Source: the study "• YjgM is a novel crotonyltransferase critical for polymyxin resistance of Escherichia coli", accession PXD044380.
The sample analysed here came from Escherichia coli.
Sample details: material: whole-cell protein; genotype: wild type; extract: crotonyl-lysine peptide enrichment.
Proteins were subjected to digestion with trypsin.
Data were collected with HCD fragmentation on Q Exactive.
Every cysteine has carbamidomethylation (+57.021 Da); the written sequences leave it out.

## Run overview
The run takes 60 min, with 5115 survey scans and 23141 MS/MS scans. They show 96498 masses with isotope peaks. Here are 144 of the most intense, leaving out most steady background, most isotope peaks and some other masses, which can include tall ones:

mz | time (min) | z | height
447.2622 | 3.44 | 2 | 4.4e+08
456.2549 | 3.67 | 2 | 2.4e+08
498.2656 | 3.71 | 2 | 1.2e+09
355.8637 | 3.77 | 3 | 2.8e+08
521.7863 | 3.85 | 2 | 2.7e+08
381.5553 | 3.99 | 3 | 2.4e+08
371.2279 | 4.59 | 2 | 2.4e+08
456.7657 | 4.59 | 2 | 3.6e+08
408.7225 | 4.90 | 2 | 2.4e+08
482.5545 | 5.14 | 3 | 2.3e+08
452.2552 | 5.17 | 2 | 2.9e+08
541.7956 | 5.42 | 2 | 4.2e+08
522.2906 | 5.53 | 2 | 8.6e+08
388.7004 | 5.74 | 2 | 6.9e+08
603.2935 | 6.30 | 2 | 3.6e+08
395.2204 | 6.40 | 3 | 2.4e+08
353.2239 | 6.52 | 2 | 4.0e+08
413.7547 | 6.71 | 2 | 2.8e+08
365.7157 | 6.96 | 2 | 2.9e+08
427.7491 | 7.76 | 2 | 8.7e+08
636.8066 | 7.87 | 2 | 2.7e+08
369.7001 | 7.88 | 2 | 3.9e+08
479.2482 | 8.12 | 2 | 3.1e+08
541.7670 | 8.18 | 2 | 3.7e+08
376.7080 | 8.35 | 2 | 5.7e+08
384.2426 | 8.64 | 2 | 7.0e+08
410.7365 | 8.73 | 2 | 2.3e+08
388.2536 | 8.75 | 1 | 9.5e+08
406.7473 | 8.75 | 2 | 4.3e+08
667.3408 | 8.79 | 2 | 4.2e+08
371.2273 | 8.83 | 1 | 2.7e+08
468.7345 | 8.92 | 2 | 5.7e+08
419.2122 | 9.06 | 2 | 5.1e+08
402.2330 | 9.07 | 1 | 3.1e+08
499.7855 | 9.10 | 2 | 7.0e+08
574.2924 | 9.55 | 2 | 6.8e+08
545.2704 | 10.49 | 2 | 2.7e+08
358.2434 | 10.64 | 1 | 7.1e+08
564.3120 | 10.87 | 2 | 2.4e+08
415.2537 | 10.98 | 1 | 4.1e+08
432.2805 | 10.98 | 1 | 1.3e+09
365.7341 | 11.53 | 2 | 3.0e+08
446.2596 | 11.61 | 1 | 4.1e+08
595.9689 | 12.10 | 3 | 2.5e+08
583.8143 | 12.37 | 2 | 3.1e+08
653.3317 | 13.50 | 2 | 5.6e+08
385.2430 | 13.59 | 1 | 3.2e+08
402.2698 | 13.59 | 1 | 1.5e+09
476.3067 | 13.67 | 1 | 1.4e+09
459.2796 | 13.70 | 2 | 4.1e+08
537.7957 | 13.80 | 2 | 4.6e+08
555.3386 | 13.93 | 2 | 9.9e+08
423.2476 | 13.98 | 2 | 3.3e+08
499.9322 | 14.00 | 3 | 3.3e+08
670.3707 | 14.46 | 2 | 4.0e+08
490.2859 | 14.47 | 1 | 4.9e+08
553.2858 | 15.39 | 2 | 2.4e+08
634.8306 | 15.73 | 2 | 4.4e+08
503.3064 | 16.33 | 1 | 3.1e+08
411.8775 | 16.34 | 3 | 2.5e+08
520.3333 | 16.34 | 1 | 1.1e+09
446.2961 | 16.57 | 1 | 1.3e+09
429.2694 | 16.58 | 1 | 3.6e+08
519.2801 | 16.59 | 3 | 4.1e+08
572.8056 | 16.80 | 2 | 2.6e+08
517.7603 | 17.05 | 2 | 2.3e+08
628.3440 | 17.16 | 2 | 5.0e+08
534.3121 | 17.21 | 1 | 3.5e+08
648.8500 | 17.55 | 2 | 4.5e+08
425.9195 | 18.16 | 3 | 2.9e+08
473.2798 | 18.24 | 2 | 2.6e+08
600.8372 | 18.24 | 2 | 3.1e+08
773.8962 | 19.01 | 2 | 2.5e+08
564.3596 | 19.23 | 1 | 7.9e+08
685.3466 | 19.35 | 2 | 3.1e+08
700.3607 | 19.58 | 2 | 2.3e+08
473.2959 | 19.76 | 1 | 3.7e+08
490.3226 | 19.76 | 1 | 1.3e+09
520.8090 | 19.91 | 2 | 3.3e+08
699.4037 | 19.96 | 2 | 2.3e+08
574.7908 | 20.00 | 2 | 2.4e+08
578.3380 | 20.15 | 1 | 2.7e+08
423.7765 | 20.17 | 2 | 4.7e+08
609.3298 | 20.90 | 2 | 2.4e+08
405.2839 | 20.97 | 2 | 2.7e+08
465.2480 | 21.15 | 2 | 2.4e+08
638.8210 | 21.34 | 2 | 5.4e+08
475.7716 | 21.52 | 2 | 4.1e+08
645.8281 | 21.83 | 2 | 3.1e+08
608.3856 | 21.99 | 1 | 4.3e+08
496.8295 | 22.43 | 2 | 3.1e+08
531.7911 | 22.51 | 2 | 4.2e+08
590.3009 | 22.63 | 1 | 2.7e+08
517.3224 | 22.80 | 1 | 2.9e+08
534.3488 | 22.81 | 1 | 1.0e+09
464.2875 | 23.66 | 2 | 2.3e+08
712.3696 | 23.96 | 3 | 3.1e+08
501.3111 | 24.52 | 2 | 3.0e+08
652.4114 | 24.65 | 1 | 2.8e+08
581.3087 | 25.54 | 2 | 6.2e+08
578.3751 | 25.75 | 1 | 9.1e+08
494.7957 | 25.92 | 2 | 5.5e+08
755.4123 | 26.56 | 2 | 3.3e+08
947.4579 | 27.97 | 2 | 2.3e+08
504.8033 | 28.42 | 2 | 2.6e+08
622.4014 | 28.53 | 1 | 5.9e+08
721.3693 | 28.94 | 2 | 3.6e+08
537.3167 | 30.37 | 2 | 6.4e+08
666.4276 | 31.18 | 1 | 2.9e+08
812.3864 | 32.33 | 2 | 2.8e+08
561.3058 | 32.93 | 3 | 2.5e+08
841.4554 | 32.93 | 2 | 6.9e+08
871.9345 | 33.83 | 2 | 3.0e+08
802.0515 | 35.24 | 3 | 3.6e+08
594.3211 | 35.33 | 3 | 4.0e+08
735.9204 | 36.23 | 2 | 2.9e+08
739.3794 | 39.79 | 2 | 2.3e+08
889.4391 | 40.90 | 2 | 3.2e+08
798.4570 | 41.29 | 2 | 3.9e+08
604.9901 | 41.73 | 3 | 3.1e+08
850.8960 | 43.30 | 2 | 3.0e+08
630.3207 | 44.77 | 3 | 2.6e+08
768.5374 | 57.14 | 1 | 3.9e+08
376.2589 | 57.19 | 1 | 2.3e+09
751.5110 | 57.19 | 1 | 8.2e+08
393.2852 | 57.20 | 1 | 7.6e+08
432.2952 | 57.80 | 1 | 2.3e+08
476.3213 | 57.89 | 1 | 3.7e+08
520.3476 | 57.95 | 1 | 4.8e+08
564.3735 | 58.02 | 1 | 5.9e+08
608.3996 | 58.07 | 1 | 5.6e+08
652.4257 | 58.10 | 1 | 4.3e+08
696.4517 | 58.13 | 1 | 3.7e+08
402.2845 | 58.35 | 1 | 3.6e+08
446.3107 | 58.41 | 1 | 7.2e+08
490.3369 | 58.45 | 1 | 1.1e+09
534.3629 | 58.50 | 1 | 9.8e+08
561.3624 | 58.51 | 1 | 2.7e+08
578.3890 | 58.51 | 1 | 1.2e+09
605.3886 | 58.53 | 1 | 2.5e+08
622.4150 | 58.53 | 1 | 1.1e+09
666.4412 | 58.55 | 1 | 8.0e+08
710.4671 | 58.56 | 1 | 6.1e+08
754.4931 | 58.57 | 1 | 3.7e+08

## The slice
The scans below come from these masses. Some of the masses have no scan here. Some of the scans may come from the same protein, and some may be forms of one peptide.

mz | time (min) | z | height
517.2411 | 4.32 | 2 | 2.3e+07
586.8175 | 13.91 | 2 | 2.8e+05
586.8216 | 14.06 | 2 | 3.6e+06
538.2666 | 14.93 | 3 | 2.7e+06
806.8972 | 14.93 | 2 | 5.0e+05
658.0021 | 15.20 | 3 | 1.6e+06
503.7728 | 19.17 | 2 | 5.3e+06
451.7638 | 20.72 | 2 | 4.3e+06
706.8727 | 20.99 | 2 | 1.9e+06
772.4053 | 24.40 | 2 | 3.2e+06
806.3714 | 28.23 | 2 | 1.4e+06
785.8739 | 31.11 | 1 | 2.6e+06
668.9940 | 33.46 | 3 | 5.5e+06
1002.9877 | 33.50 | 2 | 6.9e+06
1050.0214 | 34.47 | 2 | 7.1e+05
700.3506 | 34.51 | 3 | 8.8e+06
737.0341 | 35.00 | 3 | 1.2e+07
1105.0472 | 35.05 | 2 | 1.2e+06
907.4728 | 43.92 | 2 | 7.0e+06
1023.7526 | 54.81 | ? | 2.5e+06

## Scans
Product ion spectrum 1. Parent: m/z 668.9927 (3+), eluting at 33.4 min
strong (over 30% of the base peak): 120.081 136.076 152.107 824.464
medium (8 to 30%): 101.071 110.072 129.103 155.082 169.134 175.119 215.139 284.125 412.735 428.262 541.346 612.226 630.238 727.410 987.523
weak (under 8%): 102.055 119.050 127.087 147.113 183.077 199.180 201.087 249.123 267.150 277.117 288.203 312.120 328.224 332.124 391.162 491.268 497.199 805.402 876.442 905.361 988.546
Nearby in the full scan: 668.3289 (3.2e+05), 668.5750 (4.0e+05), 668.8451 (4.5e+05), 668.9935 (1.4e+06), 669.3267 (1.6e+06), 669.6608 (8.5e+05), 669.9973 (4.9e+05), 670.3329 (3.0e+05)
Annotated peaks: y1 +R (175.119); y3 +GK[Crotonyl] (428.262); y4 +L (541.346); y6 +GE (727.410); y7 +P (824.464); y7^2 (412.735); y8 +Y (987.523); b2 +EA (201.087); b6 (630.238); b8 +FQ (905.361); b2-H2O (183.077); b3-H2O (312.120); b5-H2O (497.199); b6-H2O (612.226); a1 (102.055); int. PG-CO (127.087); int. PG (155.082); int. PGE (284.125); int. QDF (391.162); imm(Q) (101.071); imm(F) (120.081); imm(Y) (136.076)
Best hit: EAEGQDFQLYPGELGK[Crotonyl]R (firm, 99%)
Source protein: Probable Fe(2+)-trafficking protein (yggX, P0A8P4)

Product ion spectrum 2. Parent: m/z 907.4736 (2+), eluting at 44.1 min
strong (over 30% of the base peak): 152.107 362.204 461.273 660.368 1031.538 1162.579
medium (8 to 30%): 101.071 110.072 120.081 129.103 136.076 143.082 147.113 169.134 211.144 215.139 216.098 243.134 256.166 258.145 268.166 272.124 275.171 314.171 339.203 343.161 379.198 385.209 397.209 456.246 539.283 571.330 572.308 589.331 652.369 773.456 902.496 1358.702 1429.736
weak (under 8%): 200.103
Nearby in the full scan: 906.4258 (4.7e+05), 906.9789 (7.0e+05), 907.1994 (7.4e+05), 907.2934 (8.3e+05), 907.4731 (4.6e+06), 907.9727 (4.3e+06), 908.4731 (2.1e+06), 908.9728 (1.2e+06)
Annotated peaks: no assignments
Best hit: no peptide assigned

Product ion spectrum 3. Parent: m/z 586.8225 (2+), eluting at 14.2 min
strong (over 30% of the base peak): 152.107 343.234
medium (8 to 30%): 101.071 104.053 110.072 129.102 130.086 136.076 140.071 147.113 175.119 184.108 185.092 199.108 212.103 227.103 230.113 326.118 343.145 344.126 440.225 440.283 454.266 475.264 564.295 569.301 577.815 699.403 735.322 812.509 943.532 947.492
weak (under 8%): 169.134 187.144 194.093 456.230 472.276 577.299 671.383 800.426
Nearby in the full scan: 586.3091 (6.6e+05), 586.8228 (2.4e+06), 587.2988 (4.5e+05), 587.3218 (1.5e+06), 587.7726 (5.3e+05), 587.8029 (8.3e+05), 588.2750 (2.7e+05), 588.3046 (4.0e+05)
Annotated peaks: y1 +K (147.113); y2 +K[Crotonyl] (343.234); y3 +E (472.276); y5 +IN (699.403); y7 +ML (943.532); b2 +QT (230.113); y1-H2O (129.102); y1-NH3 (130.086); y3-H2O (454.266); b2-H2O (212.103); b3-H2O (343.145); b3-NH3 (344.126); b4-H2O (456.230); a1 (101.071); p-H2O^2 (577.815); imm(M) (104.053)
Best hit: QTMLINEK[Crotonyl]K (firm, 99%)
Source protein: Probable Fe(2+)-trafficking protein (yggX, P0A8P4)

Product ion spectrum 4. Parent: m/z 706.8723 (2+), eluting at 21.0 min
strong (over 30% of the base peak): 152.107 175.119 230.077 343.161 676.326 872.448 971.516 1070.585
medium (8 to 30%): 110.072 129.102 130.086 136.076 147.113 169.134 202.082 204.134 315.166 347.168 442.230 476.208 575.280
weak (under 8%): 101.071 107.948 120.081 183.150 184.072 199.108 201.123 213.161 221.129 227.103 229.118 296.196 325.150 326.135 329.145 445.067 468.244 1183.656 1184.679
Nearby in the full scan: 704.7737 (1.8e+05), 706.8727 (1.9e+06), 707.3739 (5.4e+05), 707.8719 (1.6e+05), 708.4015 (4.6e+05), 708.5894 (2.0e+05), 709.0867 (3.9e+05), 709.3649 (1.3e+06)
Annotated peaks: y1 +R (175.119); y3 +GD (347.168); y4 +E (476.208); y5 +V (575.280); y6 +T (676.326); y7 +K[Crotonyl] (872.448); y8 +V (971.516); y9 +V (1070.585); b2 +ND (230.077); b3 +L (343.161); b4 +V (442.230); b3-H2O (325.150); b3-NH3 (326.135); a2 (202.082); a3 (315.166); int. TV (201.123); int. LV (213.161); int. DL (229.118); int. VK[Crotonyl] (296.196)
Best hit: NDLVVK[Crotonyl]TVEGDR (firm, 99%)
Source protein: Lipoate-protein ligase A (lplA, P32099)

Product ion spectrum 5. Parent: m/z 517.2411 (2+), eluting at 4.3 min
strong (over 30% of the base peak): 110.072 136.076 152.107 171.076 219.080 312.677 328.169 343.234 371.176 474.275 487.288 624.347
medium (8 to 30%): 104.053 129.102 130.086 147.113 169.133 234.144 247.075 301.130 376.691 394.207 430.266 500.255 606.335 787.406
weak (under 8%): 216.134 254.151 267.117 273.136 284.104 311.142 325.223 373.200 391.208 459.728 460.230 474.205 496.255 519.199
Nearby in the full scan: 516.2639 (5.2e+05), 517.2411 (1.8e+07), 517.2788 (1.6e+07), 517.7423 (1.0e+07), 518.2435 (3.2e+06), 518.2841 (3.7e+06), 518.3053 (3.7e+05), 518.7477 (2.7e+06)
Annotated peaks: y1 +K (147.113); y2 +S (234.144); y3 +K[Crotonyl] (430.266); y4 +G (487.288); y5 +H (624.347); y5^2 (312.677); y6 +Y (787.406); y6^2 (394.207); y7^2 +M (459.728); b2 +DM (247.075); y1-H2O (129.102); y1-NH3 (130.086); y2-H2O (216.134); y5-H2O (606.335); a2 (219.080); int. GK[Crotonyl] (254.151); int. YH-CO (273.136); int. YH (301.130); int. HGK[Crotonyl] (391.208); imm(M) (104.053); imm(H) (110.072); imm(Y) (136.076)
Best hit: DMYHGK[Crotonyl]SK (firm, 99%)
Source protein: ATP synthase subunit a (atpB, P0AB99)

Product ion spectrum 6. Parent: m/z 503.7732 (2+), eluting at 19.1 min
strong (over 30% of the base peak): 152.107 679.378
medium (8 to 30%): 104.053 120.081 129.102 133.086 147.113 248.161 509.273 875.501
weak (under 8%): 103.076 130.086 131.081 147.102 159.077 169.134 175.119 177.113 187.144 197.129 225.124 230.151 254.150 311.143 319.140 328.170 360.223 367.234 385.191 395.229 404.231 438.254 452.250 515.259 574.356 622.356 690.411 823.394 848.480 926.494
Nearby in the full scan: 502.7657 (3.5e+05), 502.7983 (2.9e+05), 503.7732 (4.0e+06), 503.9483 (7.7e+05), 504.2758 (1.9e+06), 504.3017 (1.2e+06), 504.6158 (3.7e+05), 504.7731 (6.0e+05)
Annotated peaks: y1 +K (147.113); y2 +T (248.161); y3 +F (395.229); y4 +G (452.250); y5 +G (509.273); y6 +I (622.356); y7 +G (679.378); y8 +K[Crotonyl] (875.501); y8^2 (438.254); b2 +MK[Crotonyl] (328.170); b3 +G (385.191); y1-H2O (129.102); y1-NH3 (130.086); y2-H2O (230.151); b2-NH3 (311.143); int. K[Crotonyl]G (254.150); int. K[Crotonyl]GI (367.234); imm(M) (104.053); imm(F) (120.081)
Best hit: MK[Crotonyl]GIGGFTK (firm, 99%)
Source protein: ATP synthase subunit a (atpB, P0AB99)

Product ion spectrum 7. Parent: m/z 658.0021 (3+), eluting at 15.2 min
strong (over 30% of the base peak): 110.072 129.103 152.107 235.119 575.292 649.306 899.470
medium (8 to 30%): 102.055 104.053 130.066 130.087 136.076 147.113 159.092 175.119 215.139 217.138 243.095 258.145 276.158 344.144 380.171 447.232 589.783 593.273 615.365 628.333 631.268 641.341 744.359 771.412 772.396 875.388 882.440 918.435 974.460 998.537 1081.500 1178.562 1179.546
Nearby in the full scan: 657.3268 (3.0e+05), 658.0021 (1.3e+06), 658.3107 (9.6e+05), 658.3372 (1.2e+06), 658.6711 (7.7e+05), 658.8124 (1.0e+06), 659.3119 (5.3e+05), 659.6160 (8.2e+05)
Annotated peaks: y1 +R (175.119); y4 +GNT (447.232); y5 +Q (575.292); y6 +K[Crotonyl] (771.412); y7 +Q (899.470); y8 +V (998.537); b6 (631.268); b7 +I (744.359); b8 +M (875.388); b9 +V (974.460); y7-NH3 (882.440); imm(M) (104.053)
Best hit: KDDGNTIMVVQK[Crotonyl]QGNTR (firm, 99%)
Source protein: Outer membrane lipoprotein SlyB (slyB, P0A906)

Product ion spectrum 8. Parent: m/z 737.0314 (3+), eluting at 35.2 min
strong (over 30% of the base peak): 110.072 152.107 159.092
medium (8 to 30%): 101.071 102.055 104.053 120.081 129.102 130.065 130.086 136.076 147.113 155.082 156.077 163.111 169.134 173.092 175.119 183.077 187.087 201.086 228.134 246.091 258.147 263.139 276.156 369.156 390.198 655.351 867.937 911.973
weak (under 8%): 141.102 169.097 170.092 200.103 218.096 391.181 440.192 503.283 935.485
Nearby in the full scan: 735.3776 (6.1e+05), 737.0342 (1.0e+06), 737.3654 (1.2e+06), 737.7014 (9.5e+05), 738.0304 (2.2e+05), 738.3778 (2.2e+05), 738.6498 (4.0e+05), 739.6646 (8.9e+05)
Annotated peaks: y1 +K (147.113); y2 +E (276.156); y3 +N (390.198); y4 +I (503.283); y10^2 (655.351); y14^2 (911.973); b2 +EA (201.086); y1-H2O (129.102); y1-NH3 (130.086); y2-H2O (258.147); y3-NH3^2 (187.087); y13-NH3^2 (867.937); b2-H2O (183.077); b3-H2O (369.156); b4-H2O (440.192); a1 (102.055); a2 (173.092); int. AQ (200.103); int. IN (228.134); imm(Q) (101.071); imm(M) (104.053); imm(H) (110.072); imm(W) (159.092)
Best hit: EAWAQWQHK[Crotonyl]QTMLINEK (good, 90%)
Source protein: Probable Fe(2+)-trafficking protein (yggX, P0A8P4)

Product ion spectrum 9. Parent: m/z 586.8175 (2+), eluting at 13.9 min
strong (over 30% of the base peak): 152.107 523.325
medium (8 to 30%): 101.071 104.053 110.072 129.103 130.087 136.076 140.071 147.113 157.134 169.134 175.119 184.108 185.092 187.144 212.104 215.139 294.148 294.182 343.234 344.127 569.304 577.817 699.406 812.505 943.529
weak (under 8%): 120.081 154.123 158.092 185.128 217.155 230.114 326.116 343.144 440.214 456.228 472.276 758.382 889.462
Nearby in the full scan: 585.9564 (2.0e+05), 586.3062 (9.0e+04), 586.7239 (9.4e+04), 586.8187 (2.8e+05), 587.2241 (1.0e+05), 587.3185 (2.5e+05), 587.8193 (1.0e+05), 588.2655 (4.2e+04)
The same precursor as scan 3 and at about the same time. The peaks in common include scan 3's b2, y1, y2, y3, y5 and y7.
Annotated peaks: y1 +K (147.113); y2 +K[Crotonyl] (343.234); y3 +E (472.276); y5 +IN (699.406); y7 +ML (943.529); b2 +QT (230.114); y1-H2O (129.103); y1-NH3 (130.087); b2-H2O (212.104); b3-H2O (343.144); b3-NH3 (344.127); b4-H2O (456.228); a1 (101.071); p-H2O^2 (577.817); int. NEK[Crotonyl] (440.214); imm(M) (104.053)
Best hit: QTMLINEK[Crotonyl]K (good, 90%)
Source protein: Probable Fe(2+)-trafficking protein (yggX, P0A8P4)

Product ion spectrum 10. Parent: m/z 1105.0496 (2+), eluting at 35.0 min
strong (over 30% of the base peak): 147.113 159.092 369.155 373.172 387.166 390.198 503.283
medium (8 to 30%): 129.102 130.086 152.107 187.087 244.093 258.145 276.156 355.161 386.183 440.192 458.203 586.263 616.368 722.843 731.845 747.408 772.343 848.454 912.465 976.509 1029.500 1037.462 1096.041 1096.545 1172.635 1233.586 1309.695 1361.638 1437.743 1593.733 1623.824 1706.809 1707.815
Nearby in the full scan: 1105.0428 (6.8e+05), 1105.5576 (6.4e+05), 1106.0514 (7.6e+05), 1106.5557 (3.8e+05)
Same neutral mass as scan 8, in a different charge state and at about the same time. Shared peaks include scan 8's y1, y2, y3 and y4.
Annotated peaks: y1 +K (147.113); y2 +E (276.156); y3 +N (390.198); y4 +I (503.283); y5 +L (616.368); y6 +M (747.408); y7 +T (848.454); y8 +Q (976.509); y9 +K[Crotonyl] (1172.635); y10 +H (1309.695); y11 +Q (1437.743); y12 +W (1623.824); b3 +EAW (387.166); b4 +A (458.203); b5 +Q (586.263); b6 +W (772.343); b8 +QH (1037.462); b9 +K[Crotonyl] (1233.586); b10 +Q (1361.638); b11^2 +T (731.845); b12 +M (1593.733); b13 +L (1706.809); y1-H2O (129.102); y1-NH3 (130.086); y2-H2O (258.145); y3-NH3 (373.172); b3-H2O (369.155); b4-H2O (440.192); b11-H2O^2 (722.843); p-H2O^2 (1096.041); p-NH3^2 (1096.545); int. NE (244.093); int. WAQ (386.183); imm(W) (159.092); b13 M+1 (1707.815)
Best hit: EAWAQWQHK[Crotonyl]QTMLINEK (firm, 99%)
Source protein: Probable Fe(2+)-trafficking protein (yggX, P0A8P4)

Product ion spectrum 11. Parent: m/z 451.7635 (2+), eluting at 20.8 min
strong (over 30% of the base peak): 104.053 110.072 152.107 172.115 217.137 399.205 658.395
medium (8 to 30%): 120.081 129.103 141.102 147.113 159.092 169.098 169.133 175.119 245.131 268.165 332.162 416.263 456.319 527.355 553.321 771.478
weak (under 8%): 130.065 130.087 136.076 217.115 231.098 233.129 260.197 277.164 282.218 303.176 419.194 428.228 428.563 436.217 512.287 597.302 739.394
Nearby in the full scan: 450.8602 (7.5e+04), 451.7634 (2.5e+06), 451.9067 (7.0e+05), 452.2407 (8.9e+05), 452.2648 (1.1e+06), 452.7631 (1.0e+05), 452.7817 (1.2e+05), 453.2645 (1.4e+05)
Annotated peaks: y1 +K (147.113); y2 +L (260.197); y3 +K[Crotonyl] (456.319); y4 +A (527.355); y5 +M (658.395); y6 +I (771.478); b2 +MI (245.131); y1-H2O (129.103); y1-NH3 (130.087); b6-NH3 (739.394); a2 (217.137); int. MAK[Crotonyl] (399.205); int. IMAK[Crotonyl] (512.287); imm(M) (104.053)
Best hit: MIMAK[Crotonyl]LK (firm, 99%)
Source protein: Uncharacterized protein YnaJ (ynaJ, P64447)

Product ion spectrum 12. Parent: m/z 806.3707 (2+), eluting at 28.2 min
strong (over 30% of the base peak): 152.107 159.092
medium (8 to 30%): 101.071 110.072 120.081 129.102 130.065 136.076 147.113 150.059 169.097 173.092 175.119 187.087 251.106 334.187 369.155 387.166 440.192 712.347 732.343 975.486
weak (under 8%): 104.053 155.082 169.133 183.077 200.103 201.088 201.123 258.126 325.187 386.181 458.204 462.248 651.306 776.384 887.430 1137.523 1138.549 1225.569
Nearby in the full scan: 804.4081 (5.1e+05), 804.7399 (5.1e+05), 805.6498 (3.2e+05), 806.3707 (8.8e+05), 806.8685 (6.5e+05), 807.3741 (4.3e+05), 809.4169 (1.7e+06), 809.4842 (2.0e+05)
Against scan 10, the neutral mass is about 597.36 Da lighter. Shared peaks include that scan's b3 and b4. Moved by the same mass: scan 10's y10 to 712.347 (y5 here).
Annotated peaks: y1 +M (150.059); y2 +T (251.106); y5 +HK[Crotonyl]Q (712.347); y9 (1225.569); b2 +EA (201.088); b3 +W (387.166); b4 +A (458.204); y8-NH3 (1137.523); b2-H2O (183.077); b3-H2O (369.155); b4-H2O (440.192); a2 (173.092); int. AQ (200.103); int. AW (258.126); int. K[Crotonyl]Q (325.187); int. HK[Crotonyl] (334.187); int. WAQ (386.181); int. QHK[Crotonyl] (462.248); imm(Q) (101.071); imm(M) (104.053); imm(H) (110.072); imm(W) (159.092)
Best hit: EAWAQWQHK[Crotonyl]QTM (good, 90%)
Source protein: Probable Fe(2+)-trafficking protein (yggX, P0A8P4)

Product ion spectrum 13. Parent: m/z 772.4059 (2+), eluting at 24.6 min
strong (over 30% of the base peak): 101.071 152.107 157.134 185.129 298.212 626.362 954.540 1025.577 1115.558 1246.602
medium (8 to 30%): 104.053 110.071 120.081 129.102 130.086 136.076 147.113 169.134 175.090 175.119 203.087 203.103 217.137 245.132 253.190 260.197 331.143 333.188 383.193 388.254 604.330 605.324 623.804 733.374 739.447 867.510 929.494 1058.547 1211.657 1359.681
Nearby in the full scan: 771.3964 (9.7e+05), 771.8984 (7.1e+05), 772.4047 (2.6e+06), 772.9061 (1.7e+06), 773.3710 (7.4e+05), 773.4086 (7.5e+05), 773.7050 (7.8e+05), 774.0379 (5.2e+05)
Annotated peaks: no assignments
Best hit: no peptide assigned

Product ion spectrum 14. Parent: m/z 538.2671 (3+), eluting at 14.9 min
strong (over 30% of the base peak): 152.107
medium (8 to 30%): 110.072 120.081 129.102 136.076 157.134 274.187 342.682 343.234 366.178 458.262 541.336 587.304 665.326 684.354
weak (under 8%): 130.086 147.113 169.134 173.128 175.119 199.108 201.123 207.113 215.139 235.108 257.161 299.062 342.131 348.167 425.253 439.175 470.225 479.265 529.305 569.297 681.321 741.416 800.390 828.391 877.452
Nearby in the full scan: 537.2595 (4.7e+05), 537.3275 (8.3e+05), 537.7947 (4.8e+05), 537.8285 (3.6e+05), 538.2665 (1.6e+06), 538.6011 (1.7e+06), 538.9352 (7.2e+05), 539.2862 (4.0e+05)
Annotated peaks: y1 +K (147.113); y2 +K[Crotonyl] (343.234); y3 +D (458.262); y4 +E (587.304); y5 +P (684.354); y5^2 (342.682); b3 +EVH (366.178); b4 +I (479.265); b6 +EG (665.326); b7 +Y (828.391); y1-H2O (129.102); y1-NH3 (130.086); y4-H2O (569.297); b3-H2O (348.167); a2 (201.123); a7 (800.390); int. TP (199.108); int. PED (342.131); imm(H) (110.072); imm(Y) (136.076)
Best hit: EVHIEGYTPEDK[Crotonyl]K (firm, 99%)
Source protein: Probable Fe(2+)-trafficking protein (yggX, P0A8P4)

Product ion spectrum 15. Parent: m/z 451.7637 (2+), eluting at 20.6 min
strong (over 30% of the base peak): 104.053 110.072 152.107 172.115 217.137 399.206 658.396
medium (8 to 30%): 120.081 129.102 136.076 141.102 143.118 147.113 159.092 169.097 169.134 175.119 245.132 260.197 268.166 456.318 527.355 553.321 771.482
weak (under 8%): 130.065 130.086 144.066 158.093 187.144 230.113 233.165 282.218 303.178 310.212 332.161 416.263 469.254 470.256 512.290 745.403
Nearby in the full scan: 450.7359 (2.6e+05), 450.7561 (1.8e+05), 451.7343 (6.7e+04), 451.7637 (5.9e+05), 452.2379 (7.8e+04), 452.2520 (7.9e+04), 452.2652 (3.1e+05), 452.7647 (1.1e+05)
Same precursor as scan 11 and at about the same time. Recurring here: scan 11's b2, y1, y2, y3, y4, y5 and y6.
Annotated peaks: y1 +K (147.113); y2 +L (260.197); y3 +K[Crotonyl] (456.318); y4 +A (527.355); y5 +M (658.396); y6 +I (771.482); b2 +MI (245.132); y1-H2O (129.102); y1-NH3 (130.086); a2 (217.137); int. MAK[Crotonyl] (399.206); int. IMAK[Crotonyl] (512.290); imm(M) (104.053)
Best hit: MIMAK[Crotonyl]LK (firm, 99%)
Source protein: Uncharacterized protein YnaJ (ynaJ, P64447)

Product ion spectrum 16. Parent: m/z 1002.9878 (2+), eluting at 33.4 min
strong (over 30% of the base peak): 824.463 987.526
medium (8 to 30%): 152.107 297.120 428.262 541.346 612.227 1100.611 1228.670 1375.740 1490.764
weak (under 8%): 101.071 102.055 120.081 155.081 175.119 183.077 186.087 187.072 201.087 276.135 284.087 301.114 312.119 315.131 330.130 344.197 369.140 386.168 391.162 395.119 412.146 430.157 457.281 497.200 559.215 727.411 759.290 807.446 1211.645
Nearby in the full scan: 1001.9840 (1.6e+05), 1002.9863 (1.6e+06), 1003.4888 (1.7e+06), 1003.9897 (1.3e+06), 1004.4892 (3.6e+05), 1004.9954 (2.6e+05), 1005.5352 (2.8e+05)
Same neutral mass as scan 1, in a different charge state and at about the same time. The peaks in common include that scan's b2, y1, y3, y4, y6, y7 and y8.
Annotated peaks: y1 +R (175.119); y3 +GK[Crotonyl] (428.262); y4 +L (541.346); y6 +GE (727.411); y7 +P (824.463); y8 +Y (987.526); y9 +L (1100.611); y10 +Q (1228.670); y11 +F (1375.740); y12 +D (1490.764); b2 +EA (201.087); b3 +E (330.130); y10-NH3 (1211.645); b2-H2O (183.077); b3-H2O (312.119); b4-H2O (369.140); b5-H2O (497.200); b6-H2O (612.227); b7-H2O (759.290); a1 (102.055); int. PG (155.081); int. GQ (186.087); int. EG (187.072); int. FQ (276.135); int. EGQ-H2O (297.120); int. GQD (301.114); int. EGQ (315.131); int. AEGQ (386.168); int. QDF (391.162); int. EGQD (430.157); imm(Q) (101.071); imm(F) (120.081)
Best hit: EAEGQDFQLYPGELGK[Crotonyl]R (firm, 99%)
Source protein: Probable Fe(2+)-trafficking protein (yggX, P0A8P4)

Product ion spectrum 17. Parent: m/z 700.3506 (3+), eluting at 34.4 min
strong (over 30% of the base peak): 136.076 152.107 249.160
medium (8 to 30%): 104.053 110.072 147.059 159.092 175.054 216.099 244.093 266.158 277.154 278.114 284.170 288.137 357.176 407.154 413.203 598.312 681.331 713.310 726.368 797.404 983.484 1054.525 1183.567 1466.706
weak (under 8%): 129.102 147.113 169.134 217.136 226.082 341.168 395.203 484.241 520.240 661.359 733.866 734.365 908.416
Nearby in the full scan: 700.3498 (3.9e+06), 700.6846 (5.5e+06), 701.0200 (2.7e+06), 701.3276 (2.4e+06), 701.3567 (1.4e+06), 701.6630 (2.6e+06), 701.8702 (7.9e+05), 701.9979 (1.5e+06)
Annotated peaks: y1 +K (147.113); y2 +H (284.170); y4 +WQ (598.312); y5 +Q (726.368); y6 +A (797.404); y7 +W (983.484); y8 +A (1054.525); y9 +E (1183.567); y11 +SK[Crotonyl] (1466.706); y11^2 (733.866); b2 +IY (277.154); b4 +NE (520.240); y1-H2O (129.102); y3-NH3 (395.203); a2 (249.160); int. NE-CO (216.099); int. NE-H2O (226.082); int. NE (244.093); int. YN (278.114); int. NEI (357.176); int. YNE (407.154); int. SK[Crotonyl]E (413.203); int. SK[Crotonyl]EA (484.241); imm(H) (110.072); imm(Y) (136.076); imm(W) (159.092); y11^2 M+1 (734.365)
Best hit: IYNEISK[Crotonyl]EAWAQWQHK (firm, 99%)
Source protein: Probable Fe(2+)-trafficking protein (yggX, P0A8P4)

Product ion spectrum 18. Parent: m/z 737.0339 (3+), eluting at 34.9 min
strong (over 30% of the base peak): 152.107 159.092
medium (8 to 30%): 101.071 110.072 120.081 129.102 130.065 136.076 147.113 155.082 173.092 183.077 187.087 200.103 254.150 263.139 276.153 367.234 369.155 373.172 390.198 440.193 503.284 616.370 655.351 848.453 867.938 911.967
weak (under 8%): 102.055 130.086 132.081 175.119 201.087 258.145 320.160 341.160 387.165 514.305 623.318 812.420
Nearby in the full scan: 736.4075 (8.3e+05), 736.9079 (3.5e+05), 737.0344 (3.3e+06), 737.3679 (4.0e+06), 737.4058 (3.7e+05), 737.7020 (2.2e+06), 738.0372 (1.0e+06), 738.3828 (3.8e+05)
Same neutral mass as scan 10, in a different charge state and at about the same time. The peaks in common include that scan's b3, y1, y2, y3, y4, y5 and y7.
Annotated peaks: y1 +K (147.113); y2 +E (276.153); y3 +N (390.198); y4 +I (503.284); y5 +L (616.370); y7 +TM (848.453); y10^2 +HK[Crotonyl]Q (655.351); y12^2 +WQ (812.420); y14^2 +AQ (911.967); b2 +EA (201.087); b3 +W (387.165); y1-H2O (129.102); y1-NH3 (130.086); y2-H2O (258.145); y3-NH3 (373.172); y3-NH3^2 (187.087); y13-NH3^2 (867.938); b2-H2O (183.077); b3-H2O (369.155); b4-H2O (440.193); a1 (102.055); a2 (173.092); int. AQ (200.103); imm(Q) (101.071); imm(H) (110.072); imm(W) (159.092)
Best hit: EAWAQWQHK[Crotonyl]QTMLINEK (firm, 99%)
Source protein: Probable Fe(2+)-trafficking protein (yggX, P0A8P4)

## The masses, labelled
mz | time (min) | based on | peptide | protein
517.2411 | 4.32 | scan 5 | DMYHGK[Crotonyl]SK | atpB
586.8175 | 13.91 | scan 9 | QTMLINEK[Crotonyl]K | yggX
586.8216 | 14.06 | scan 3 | QTMLINEK[Crotonyl]K | yggX
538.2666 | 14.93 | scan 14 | EVHIEGYTPEDK[Crotonyl]K | yggX
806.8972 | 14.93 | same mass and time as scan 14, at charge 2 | EVHIEGYTPEDK[Crotonyl]K | yggX
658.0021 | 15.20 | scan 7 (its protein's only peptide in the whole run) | KDDGNTIMVVQK[Crotonyl]QGNTR | slyB (rests on one peptide)
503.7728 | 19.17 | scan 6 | MK[Crotonyl]GIGGFTK | atpB
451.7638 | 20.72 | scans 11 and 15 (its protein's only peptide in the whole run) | MIMAK[Crotonyl]LK | ynaJ (rests on one peptide)
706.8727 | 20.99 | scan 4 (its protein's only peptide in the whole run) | NDLVVK[Crotonyl]TVEGDR | lplA (rests on one peptide)
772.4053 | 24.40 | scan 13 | unlabelled | -
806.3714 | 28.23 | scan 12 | EAWAQWQHK[Crotonyl]QTM | yggX
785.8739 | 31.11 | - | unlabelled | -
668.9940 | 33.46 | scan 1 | EAEGQDFQLYPGELGK[Crotonyl]R | yggX
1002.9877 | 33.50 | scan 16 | EAEGQDFQLYPGELGK[Crotonyl]R | yggX
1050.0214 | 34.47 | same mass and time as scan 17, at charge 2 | IYNEISK[Crotonyl]EAWAQWQHK | yggX
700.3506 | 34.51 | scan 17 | IYNEISK[Crotonyl]EAWAQWQHK | yggX
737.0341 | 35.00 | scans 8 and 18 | EAWAQWQHK[Crotonyl]QTMLINEK | yggX
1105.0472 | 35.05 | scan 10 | EAWAQWQHK[Crotonyl]QTMLINEK | yggX
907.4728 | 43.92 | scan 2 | unlabelled | -
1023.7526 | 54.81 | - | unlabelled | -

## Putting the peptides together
- Scans 1, 3, 8, 9, 10, 12, 14, 16, 17 and 18: 6 peptides of Probable Fe(2+)-trafficking protein (yggX, P0A8P4). These scans cover residues 13-54 and 79-91 of its 91 residues.
- Scans 5 and 6: 2 peptides of ATP synthase subunit a (atpB, P0AB99). These scans cover residues 92-99 and 168-176 of its 271 residues.